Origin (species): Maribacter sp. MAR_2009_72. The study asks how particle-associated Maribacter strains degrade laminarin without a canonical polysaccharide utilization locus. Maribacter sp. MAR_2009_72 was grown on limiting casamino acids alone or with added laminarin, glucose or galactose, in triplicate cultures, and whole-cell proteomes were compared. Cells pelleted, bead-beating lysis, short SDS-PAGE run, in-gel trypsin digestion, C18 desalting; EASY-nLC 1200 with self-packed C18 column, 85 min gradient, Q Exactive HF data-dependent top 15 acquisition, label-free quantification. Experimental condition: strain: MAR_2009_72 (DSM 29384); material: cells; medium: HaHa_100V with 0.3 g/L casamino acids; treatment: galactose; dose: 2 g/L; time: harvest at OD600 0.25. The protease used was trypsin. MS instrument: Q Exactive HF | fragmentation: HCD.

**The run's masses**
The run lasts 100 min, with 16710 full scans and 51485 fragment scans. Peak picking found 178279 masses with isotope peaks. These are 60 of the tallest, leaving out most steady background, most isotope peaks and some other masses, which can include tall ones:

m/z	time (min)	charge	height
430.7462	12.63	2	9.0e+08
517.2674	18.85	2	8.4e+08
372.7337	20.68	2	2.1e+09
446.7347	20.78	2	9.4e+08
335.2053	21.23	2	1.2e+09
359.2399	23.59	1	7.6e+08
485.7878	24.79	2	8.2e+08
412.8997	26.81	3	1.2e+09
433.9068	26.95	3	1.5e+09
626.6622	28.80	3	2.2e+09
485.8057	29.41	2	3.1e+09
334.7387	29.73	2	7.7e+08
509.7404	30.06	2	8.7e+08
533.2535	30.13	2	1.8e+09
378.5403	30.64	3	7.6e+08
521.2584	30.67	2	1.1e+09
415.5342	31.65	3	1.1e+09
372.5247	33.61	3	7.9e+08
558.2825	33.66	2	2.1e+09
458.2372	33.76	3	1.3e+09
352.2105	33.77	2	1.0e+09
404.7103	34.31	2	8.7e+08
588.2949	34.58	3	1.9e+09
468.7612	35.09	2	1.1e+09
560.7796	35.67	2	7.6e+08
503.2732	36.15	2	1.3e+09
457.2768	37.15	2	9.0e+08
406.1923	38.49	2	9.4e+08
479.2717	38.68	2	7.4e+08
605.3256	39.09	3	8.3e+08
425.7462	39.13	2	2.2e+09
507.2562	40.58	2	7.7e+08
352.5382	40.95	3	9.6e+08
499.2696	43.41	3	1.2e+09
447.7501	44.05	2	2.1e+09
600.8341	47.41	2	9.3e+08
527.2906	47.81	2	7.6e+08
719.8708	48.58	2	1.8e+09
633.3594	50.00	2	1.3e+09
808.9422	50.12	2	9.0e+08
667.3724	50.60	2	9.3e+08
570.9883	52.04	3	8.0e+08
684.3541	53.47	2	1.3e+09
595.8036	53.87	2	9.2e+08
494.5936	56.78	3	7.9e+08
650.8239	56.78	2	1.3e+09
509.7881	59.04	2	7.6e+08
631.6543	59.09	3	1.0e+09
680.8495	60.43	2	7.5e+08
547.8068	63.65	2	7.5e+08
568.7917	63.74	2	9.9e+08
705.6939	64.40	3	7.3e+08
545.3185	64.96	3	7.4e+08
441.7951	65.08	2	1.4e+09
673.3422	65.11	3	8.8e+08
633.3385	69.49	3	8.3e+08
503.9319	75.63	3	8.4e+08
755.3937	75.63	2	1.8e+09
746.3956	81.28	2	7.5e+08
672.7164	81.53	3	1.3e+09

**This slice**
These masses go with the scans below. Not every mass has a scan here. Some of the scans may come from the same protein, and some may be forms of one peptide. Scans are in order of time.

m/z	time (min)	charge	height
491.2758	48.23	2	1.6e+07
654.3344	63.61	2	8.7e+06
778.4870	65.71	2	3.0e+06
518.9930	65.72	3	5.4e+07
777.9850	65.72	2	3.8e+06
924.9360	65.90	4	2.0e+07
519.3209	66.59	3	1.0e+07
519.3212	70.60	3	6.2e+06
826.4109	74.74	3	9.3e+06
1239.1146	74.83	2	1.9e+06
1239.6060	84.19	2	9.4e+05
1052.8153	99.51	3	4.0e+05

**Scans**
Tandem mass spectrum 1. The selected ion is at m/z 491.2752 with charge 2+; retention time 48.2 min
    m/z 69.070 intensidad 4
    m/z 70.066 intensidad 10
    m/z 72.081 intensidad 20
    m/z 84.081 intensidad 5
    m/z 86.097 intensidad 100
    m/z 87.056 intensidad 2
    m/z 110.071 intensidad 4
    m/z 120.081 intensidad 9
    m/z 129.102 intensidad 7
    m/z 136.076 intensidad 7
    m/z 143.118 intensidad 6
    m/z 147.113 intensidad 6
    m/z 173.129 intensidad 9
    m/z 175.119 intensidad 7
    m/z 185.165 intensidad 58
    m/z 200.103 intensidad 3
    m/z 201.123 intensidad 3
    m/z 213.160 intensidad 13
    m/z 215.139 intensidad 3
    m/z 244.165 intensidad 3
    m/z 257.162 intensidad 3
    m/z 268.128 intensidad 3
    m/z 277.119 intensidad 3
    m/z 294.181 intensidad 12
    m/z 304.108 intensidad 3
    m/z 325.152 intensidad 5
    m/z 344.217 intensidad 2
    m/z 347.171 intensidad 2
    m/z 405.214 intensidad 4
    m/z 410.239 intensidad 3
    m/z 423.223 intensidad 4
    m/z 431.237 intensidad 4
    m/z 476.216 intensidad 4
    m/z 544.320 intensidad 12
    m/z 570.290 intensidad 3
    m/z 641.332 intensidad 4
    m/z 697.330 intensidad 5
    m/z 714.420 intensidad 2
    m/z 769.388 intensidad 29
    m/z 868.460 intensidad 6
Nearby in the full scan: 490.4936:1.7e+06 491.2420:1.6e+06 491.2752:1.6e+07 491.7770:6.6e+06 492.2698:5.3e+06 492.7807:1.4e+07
Peak assignments: 86.10 -> Imm-L/I; 185.17 -> a2; 769.39 -> y7; 72.08 -> Imm-V; 213.16 -> b2; 294.18 -> y2; 120.08 -> Imm-F; 129.10 -> y1-H2O; 147.11 -> y1; 868.46 -> y8; 84.08 -> Imm-K-NH3; 641.33 -> y5; 405.21 -> y3-H2O; 423.22 -> y3; 200.10 -> int. GAA; 277.12 -> int. FE; 570.29 -> y4; 347.17 -> int. GAAF
Shortlist:
  IVGAAFEFK - secure, 99%

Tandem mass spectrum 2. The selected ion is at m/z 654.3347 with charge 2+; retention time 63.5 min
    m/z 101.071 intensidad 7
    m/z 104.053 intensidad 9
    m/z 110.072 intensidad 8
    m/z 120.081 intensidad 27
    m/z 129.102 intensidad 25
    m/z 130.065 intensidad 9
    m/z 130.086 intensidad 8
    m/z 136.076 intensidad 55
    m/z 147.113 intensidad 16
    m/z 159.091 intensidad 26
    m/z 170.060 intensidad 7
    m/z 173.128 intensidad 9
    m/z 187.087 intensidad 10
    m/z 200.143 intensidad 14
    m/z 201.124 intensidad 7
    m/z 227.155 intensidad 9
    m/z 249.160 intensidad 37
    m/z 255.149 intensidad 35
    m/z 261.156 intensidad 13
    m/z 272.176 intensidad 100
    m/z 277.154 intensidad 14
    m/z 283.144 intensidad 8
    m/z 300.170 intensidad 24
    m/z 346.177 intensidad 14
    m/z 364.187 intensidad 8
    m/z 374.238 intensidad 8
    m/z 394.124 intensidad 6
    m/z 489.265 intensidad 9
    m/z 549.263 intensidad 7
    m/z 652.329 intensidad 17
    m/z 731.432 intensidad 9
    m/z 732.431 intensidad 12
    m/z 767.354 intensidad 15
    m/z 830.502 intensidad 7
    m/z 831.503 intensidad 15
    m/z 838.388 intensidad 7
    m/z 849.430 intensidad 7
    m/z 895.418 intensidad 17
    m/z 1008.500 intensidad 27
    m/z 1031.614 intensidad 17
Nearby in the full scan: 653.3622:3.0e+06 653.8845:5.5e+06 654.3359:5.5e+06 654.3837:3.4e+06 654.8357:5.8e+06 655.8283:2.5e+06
Peak assignments: 272.18 -> a2; 136.08 -> Imm-Y; 1008.50 -> y9; 159.09 -> Imm-W; 129.10 -> y1-H2O; 300.17 -> b2; 652.33 -> y5; 895.42 -> y8; 147.11 -> y1; 767.35 -> y6; 261.16 -> y2; 489.27 -> y4; 130.09 -> y1-NH3; 374.24 -> y3; 838.39 -> y7; 394.12 -> int. N[Deamidated]YD
Shortlist:
  WILGAN[Deamidated]YDINK - secure, 99%

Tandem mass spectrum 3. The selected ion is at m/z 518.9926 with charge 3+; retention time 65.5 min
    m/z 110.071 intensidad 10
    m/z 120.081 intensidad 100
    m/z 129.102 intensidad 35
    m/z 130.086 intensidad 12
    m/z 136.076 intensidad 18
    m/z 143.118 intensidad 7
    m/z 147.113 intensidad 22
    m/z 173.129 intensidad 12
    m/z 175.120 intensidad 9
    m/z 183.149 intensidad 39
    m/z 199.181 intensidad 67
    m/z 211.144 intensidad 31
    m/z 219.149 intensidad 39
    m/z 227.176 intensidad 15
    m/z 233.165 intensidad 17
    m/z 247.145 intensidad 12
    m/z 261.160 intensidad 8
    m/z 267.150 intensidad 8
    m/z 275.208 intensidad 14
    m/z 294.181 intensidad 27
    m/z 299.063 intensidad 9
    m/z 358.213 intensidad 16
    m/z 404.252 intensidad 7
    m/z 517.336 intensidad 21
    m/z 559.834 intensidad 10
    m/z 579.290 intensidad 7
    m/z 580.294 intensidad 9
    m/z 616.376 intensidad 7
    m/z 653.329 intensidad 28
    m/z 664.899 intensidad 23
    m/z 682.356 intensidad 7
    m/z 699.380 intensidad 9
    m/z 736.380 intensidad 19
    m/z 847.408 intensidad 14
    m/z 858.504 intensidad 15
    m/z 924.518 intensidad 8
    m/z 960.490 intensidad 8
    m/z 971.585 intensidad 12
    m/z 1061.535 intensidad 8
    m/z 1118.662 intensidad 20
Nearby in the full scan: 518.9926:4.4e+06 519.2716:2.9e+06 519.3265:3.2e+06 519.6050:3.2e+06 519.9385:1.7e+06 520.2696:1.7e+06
Peak assignments: 120.08 -> Imm-F; 199.18 -> a2; 183.15 -> int. IP-CO; 129.10 -> y1-H2O; 211.14 -> int. IP; 664.90 -> y11++; 147.11 -> y1; 517.34 -> y4; 1118.66 -> y9; 233.17 -> int. LF-CO; 358.21 -> int. PLF; 227.18 -> b2; 858.50 -> y7; 275.21 -> y2; 130.09 -> y1-NH3; 971.59 -> y8; 559.83 -> y9++; 699.38 -> int. PLFINN; 261.16 -> int. LF; 404.25 -> y3; 616.38 -> y10++
Shortlist:
  LIPLFINNIIEKK - secure, 99%

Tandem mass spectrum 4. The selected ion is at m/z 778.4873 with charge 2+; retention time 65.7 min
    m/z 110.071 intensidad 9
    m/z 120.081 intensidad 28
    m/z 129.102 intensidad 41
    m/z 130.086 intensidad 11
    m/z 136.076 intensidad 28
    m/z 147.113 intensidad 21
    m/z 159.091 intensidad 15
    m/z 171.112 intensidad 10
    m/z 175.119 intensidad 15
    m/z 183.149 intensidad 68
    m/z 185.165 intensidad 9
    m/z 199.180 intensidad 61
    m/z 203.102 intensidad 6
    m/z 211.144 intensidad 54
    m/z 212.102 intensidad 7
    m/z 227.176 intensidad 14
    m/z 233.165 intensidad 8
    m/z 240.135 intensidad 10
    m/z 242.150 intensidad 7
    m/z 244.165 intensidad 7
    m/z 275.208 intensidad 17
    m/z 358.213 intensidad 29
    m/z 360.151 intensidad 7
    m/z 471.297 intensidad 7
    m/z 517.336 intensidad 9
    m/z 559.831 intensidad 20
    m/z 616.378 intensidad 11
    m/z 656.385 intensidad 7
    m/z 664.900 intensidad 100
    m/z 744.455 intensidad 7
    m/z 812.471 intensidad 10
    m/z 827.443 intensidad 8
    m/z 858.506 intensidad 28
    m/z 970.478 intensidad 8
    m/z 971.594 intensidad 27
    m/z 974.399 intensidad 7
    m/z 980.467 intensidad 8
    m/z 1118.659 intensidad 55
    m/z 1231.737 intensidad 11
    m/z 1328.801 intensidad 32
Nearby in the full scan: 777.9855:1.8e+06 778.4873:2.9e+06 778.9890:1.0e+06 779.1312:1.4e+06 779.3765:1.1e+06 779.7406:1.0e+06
Peak assignments: 664.90 -> y11++; 183.15 -> int. IP-CO; 199.18 -> a2; 1118.66 -> y9; 211.14 -> int. IP; 129.10 -> y1-H2O; 1328.80 -> y11; 358.21 -> int. PLF; 858.51 -> y7; 120.08 -> Imm-F; 971.59 -> y8; 147.11 -> y1; 559.83 -> y9++; 275.21 -> y2; 227.18 -> b2; 1231.74 -> y10; 130.09 -> y1-NH3; 616.38 -> y10++; 517.34 -> y4; 744.46 -> y6; 656.39 -> y11-NH3++; 471.30 -> int. IPLF
Shortlist:
  LIPLFINNIIEKK via the M+1 peak - secure, 99%

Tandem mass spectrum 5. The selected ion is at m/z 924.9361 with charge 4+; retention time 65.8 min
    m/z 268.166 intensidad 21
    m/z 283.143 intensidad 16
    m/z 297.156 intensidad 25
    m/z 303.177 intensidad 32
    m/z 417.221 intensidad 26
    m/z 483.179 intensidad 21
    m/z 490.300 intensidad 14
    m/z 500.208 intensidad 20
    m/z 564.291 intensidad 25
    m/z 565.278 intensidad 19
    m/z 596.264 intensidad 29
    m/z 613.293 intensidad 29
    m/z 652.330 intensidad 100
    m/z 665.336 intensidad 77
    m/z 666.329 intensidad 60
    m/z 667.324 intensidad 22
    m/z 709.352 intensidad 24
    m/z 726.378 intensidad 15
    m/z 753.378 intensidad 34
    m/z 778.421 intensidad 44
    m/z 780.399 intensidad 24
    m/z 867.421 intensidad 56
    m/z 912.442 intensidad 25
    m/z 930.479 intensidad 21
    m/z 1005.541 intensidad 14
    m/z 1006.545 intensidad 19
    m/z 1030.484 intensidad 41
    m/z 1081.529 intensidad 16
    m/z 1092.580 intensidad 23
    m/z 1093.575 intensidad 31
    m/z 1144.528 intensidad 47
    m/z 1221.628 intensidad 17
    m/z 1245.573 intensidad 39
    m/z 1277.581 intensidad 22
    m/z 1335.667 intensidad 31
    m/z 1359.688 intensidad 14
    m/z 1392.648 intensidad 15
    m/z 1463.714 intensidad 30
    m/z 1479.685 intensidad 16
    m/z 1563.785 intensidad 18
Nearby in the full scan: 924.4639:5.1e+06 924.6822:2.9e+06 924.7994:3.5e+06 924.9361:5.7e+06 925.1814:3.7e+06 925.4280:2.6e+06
Peak assignments: 652.33 -> y6; 867.42 -> y8; 1144.53 -> y10; 1030.48 -> y9; 1245.57 -> y11; 753.38 -> y7; 268.17 -> b3; 1479.69 -> y13; 1392.65 -> y12
Shortlist:
  LPGLGSASGFGGEKEDKEFYFSFTNYNTPGSTYK via the M+1 peak - probable, 90%

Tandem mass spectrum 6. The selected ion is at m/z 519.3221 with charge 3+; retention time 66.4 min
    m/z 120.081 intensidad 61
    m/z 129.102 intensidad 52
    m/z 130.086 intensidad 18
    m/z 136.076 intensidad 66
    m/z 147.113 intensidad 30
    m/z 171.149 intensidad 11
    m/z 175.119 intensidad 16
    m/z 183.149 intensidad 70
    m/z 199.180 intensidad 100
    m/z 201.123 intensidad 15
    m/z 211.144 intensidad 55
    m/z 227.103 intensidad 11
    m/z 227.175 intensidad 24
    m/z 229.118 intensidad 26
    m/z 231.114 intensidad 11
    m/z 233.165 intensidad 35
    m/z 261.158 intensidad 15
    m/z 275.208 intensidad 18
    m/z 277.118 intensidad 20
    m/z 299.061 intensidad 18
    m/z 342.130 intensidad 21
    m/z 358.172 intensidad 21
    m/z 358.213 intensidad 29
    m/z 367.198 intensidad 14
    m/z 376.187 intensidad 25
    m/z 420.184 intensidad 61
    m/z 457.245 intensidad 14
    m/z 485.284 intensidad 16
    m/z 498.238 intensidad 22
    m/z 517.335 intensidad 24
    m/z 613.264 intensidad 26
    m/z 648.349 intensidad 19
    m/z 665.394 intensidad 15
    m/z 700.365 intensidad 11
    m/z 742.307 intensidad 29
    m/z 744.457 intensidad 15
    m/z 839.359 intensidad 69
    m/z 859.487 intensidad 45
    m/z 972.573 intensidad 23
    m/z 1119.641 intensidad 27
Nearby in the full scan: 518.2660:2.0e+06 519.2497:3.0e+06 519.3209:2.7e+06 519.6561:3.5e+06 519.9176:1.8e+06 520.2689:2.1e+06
Compared with scan 3, the neutral mass is about 0.99 Da heavier. Shared peaks include scan 3's b2, y1, y2 and y4. Shifted by that mass, divided by the ion's charge: that scan's y7 to 859.49, y8 to 972.57, y9 to 1119.64, y11++ to 665.39.
Peak assignments: 199.18 -> a2; 120.08 -> Imm-F; 129.10 -> y1-H2O; 859.49 -> y7; 147.11 -> y1; 358.21 -> int. PLF; 1119.64 -> y9; 376.19 -> int. FIN[Deamidated]; 517.34 -> y4; 227.18 -> b2; 972.57 -> y8; 275.21 -> y2; 130.09 -> y1-NH3; 665.39 -> y11++; 744.46 -> y6; 700.37 -> int. PLFIN[Deamidated]N
Shortlist:
  LIPLFIN[Deamidated]NIIEKK - probable, 95%

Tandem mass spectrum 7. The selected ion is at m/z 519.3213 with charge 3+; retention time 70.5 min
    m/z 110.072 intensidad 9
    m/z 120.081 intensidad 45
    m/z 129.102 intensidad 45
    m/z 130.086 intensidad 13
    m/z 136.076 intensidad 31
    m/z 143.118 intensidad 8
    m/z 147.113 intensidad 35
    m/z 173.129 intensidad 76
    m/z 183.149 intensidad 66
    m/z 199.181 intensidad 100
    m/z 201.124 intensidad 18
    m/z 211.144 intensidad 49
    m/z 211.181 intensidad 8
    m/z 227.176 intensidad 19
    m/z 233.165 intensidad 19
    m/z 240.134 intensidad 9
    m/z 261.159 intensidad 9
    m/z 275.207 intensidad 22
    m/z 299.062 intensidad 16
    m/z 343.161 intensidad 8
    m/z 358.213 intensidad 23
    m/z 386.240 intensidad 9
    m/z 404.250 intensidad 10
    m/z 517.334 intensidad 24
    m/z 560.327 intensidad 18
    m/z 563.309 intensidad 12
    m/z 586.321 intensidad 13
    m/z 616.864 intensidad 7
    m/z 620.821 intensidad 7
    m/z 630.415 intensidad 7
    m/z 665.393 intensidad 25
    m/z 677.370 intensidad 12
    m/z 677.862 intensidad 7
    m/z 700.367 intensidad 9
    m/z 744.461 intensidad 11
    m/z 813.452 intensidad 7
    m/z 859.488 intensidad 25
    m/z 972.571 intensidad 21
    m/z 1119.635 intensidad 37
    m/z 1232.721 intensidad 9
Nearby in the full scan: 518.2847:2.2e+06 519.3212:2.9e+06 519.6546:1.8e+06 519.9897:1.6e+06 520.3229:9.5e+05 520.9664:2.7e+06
Same precursor as scan 6, but 4 min later. Recurring here: that scan's y1, y2, y4, y6, y7, y8, y9 and y11++.
Peak assignments: 199.18 -> a2; 183.15 -> int. IP-CO; 211.14 -> int. IP; 129.10 -> y1-H2O; 120.08 -> Imm-F; 1119.64 -> y9; 147.11 -> y1; 665.39 -> y11++; 859.49 -> y7; 517.33 -> y4; 358.21 -> int. PLF; 275.21 -> y2; 972.57 -> y8; 233.17 -> int. LF-CO; 227.18 -> b2; 560.33 -> y9++; 586.32 -> int. PLFIN[Deamidated]; 130.09 -> y1-NH3; 744.46 -> y6; 404.25 -> y3; 261.16 -> int. LF; 386.24 -> y3-H2O; 700.37 -> int. PLFIN[Deamidated]N; 1232.72 -> y10; 343.16 -> int. IN[Deamidated]N; 616.86 -> y10++; 630.42 -> y5
Shortlist:
  LIPLFIN[Deamidated]NIIEKK - probable, 95%

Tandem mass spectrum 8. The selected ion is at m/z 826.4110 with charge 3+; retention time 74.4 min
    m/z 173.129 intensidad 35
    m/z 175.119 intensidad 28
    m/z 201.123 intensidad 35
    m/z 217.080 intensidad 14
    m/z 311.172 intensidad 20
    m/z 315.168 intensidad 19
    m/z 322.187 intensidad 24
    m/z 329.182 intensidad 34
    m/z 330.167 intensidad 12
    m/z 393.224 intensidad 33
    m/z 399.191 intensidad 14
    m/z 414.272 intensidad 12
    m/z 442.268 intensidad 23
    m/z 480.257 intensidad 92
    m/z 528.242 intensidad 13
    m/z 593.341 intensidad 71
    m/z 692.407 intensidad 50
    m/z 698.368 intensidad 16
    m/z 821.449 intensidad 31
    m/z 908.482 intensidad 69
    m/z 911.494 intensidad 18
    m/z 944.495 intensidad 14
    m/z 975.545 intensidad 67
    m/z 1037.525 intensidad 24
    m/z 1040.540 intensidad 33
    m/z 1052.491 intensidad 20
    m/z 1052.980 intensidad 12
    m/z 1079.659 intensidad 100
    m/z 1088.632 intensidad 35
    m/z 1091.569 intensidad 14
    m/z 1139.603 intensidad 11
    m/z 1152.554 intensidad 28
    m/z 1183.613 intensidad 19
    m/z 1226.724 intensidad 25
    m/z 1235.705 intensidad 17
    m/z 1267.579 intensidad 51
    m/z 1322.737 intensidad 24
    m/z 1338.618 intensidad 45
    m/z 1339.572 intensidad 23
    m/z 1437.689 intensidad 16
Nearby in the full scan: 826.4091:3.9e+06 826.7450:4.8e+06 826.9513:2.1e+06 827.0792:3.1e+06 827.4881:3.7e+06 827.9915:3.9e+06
Peak assignments: 480.26 -> y4; 593.34 -> y5; 908.48 -> y8; 1267.58 -> y11; 692.41 -> y6; 1338.62 -> y12; 173.13 -> int. LS-CO; 201.12 -> int. LS; 329.18 -> b4; 393.22 -> y3; 1040.54 -> b13; 821.45 -> y7; 175.12 -> y1; 1152.55 -> y10; 1037.53 -> y9; 322.19 -> y2; 442.27 -> b5; 311.17 -> b4-H2O; 911.49 -> b12; 1437.69 -> y13; 217.08 -> int. ES; 414.27 -> a5; 1139.60 -> b14
Shortlist:
  SAIGIAGGAGGVEVADDESEVLSAFR - secure, 99%

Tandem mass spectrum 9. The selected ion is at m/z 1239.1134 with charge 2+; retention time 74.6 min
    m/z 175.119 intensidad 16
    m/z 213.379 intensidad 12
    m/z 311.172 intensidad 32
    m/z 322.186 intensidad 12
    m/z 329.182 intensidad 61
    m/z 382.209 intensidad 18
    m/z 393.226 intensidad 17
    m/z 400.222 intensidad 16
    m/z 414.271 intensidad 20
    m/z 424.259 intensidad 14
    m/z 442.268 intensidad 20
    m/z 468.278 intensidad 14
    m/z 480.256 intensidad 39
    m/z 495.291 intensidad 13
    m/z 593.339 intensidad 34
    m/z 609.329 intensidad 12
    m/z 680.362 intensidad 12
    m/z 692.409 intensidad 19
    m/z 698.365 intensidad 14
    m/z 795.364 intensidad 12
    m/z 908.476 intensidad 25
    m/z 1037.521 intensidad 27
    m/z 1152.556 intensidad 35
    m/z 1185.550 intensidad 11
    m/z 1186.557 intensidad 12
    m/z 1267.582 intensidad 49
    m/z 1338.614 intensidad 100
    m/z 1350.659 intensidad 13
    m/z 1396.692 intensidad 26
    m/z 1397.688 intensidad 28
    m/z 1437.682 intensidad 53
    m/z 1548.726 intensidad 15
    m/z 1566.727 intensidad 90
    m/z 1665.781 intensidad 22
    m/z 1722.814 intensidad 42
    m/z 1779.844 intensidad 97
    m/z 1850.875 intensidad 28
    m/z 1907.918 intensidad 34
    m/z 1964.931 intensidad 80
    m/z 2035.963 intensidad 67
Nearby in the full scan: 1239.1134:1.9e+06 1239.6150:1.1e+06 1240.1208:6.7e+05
The same neutral mass as scan 8, at another charge and at about the same time. The peaks in common include that scan's y5, y6, y8, y9, y10, y11, y12 and y13.
Peak assignments: 1338.61 -> y12; 1779.84 -> y17; 1566.73 -> y14; 1964.93 -> y20; 2035.96 -> y21; 329.18 -> b4; 1437.68 -> y13; 1267.58 -> y11; 1722.81 -> y16; 480.26 -> y4; 1152.56 -> y10; 1907.92 -> y19; 593.34 -> y5; 311.17 -> b4-H2O; 1850.88 -> y18; 1037.52 -> y9; 908.48 -> y8; 1665.78 -> y15; 414.27 -> a5; 442.27 -> b5; 692.41 -> y6; 393.23 -> y3; 175.12 -> y1; 1548.73 -> y14-H2O; 424.26 -> b5-H2O; 495.29 -> b6-H2O; 680.36 -> b9-H2O; 322.19 -> y2; 609.33 -> b8-H2O
Shortlist:
  SAIGIAGGAGGVEVADDESEVLSAFR - secure, 99%

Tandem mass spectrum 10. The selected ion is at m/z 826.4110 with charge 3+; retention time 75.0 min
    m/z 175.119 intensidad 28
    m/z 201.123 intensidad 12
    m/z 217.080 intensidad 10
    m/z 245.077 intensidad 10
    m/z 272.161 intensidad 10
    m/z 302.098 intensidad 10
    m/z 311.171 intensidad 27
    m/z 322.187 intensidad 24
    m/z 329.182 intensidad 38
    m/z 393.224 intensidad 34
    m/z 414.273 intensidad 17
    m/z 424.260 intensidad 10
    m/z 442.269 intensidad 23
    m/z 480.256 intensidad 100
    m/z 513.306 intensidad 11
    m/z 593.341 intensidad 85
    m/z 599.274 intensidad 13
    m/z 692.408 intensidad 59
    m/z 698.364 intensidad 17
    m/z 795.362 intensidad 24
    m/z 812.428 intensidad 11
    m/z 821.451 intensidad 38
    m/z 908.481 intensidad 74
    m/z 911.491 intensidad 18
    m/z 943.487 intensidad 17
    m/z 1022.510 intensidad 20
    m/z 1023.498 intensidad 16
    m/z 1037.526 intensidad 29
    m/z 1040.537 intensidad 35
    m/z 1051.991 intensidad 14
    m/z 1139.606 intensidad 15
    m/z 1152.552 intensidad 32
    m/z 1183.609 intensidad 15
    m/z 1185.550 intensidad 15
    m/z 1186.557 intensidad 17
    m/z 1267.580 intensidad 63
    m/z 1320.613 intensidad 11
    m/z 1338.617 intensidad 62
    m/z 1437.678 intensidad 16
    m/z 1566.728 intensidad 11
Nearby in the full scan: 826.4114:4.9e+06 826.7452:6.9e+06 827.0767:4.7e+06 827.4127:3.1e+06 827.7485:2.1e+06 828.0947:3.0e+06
Same precursor as scan 8. Shared peaks include scan 8's y6, y7, y8, y9, y10, y11, y12 and y13.
Peak assignments: 480.26 -> y4; 593.34 -> y5; 908.48 -> y8; 1267.58 -> y11; 1338.62 -> y12; 692.41 -> y6; 329.18 -> b4; 821.45 -> y7; 1040.54 -> b13; 393.22 -> y3; 1152.55 -> y10; 1037.53 -> y9; 175.12 -> y1; 311.17 -> b4-H2O; 322.19 -> y2; 442.27 -> b5; 911.49 -> b12; 414.27 -> a5; 1437.68 -> y13; 1139.61 -> b14; 201.12 -> int. LS; 513.31 -> b6; 812.43 -> b11; 1320.61 -> y12-H2O; 1566.73 -> y14; 245.08 -> int. DE; 302.10 -> int. ADD; 272.16 -> b3; 217.08 -> int. ES; 424.26 -> b5-H2O
Shortlist:
  SAIGIAGGAGGVEVADDESEVLSAFR - secure, 99%

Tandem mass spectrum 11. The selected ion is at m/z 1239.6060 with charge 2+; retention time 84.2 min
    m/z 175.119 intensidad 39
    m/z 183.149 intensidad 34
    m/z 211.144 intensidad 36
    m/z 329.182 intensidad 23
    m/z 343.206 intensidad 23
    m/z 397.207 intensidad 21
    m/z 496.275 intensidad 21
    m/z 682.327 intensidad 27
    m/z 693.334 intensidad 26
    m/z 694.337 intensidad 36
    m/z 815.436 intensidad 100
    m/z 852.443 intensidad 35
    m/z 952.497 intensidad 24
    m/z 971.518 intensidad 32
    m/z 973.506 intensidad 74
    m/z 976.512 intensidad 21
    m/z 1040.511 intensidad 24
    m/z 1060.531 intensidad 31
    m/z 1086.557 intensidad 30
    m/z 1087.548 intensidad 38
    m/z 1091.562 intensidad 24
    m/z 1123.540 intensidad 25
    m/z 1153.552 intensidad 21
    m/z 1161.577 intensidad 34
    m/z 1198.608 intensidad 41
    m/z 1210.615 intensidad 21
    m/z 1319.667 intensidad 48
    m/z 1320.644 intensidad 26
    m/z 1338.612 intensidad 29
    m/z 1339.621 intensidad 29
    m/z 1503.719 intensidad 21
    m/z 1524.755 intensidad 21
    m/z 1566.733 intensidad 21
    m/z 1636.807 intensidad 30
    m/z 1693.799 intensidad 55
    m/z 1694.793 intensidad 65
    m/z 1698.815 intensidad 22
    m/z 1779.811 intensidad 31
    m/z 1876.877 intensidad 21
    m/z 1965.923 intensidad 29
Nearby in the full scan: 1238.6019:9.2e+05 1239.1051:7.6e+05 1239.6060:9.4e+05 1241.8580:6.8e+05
Peak assignments: 175.12 -> y1; 1779.81 -> y17; 1339.62 -> y12 isotope; 1338.61 -> y12; 329.18 -> b4; 1566.73 -> y14
Shortlist:
  SAIGIAGGAGGVEVADDESEVLSAFR via the M+1 peak - uncertain, 60%

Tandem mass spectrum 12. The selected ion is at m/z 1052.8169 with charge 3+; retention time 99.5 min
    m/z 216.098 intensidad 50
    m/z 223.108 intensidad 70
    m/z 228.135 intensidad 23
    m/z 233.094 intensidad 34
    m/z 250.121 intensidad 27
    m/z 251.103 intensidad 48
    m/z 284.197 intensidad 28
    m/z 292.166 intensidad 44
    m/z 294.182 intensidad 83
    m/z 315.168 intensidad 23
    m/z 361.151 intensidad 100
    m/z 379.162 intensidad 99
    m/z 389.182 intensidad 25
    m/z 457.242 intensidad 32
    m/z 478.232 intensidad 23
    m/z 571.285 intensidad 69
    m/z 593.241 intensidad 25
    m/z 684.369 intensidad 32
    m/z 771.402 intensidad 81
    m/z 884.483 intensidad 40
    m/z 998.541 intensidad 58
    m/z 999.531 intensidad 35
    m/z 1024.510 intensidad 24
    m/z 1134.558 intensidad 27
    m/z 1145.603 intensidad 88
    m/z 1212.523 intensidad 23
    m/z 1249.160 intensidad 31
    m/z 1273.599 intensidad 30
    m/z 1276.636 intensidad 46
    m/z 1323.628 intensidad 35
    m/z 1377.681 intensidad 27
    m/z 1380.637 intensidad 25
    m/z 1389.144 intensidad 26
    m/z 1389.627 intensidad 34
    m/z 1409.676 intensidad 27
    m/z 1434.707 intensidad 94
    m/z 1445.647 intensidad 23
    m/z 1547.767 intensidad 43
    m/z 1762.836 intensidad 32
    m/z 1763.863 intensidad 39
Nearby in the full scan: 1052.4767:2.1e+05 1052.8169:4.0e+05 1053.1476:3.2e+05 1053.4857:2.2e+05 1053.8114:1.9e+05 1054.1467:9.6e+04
Peak assignments: 361.15 -> b3-H2O; 379.16 -> b3; 1434.71 -> y12; 1145.60 -> y9; 294.18 -> y2; 771.40 -> y6; 223.11 -> a2; 571.29 -> y4; 998.54 -> y8; 216.10 -> int. SQ; 251.10 -> b2; 1276.64 -> y10; 292.17 -> int. YK; 1547.77 -> y13; 884.48 -> y7; 1763.86 -> y15; 1389.63 -> y23++; 233.09 -> b2-H2O; 684.37 -> y5; 457.24 -> y3; 1273.60 -> y21++; 1377.68 -> y11; 1134.56 -> y19++; 1380.64 -> y23-H2O++; 593.24 -> b5-H2O; 1024.51 -> y17++; 315.17 -> int. NLS; 478.23 -> int. SLNY; 228.14 -> int. NL
Shortlist:
  YSQMTYDGYHFSQ[Deamidated]LGTMFNLSLNYKF - uncertain, 45%
  YSQMTYDGYHFSQLGTMFNLSLNYKF via the M+1 peak - uncertain, 40%
Either deamidation, or the instrument picked a heavier isotope.

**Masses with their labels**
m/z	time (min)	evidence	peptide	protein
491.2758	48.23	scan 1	IVGAAFEFK	-
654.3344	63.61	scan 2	WILGAN[Deamidated]YDINK	Iron complex outermembrane recepter protein (A0ABY0UEB9)
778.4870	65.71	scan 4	LIPLFINNIIEKK via the M+1 peak	-
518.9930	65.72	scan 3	LIPLFINNIIEKK	-
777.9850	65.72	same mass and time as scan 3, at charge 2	LIPLFINNIIEKK	-
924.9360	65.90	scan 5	LPGLGSASGFGGEKEDKEFYFSFTNYNTPGSTYK via the M+1 peak	-
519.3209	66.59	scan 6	LIPLFIN[Deamidated]NIIEKK	-
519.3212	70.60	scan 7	LIPLFIN[Deamidated]NIIEKK	-
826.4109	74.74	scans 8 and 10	SAIGIAGGAGGVEVADDESEVLSAFR	-
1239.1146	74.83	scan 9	SAIGIAGGAGGVEVADDESEVLSAFR	-
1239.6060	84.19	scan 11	SAIGIAGGAGGVEVADDESEVLSAFR via the M+1 peak (uncertain)	-
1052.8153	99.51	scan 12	YSQMTYDGYHFSQ[Deamidated]LGTMFNLSLNYKF (uncertain)	Iron complex outermembrane recepter protein (A0ABY0UEB9)

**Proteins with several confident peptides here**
- Scans 2 and 12: 2 peptides of Iron complex outermembrane recepter protein (SAMN05192545_1577, A0ABY0UEB9, Maribacter dokdonensis). These scans cover residues 904-914 and 1014-1039 of its 1039 residues.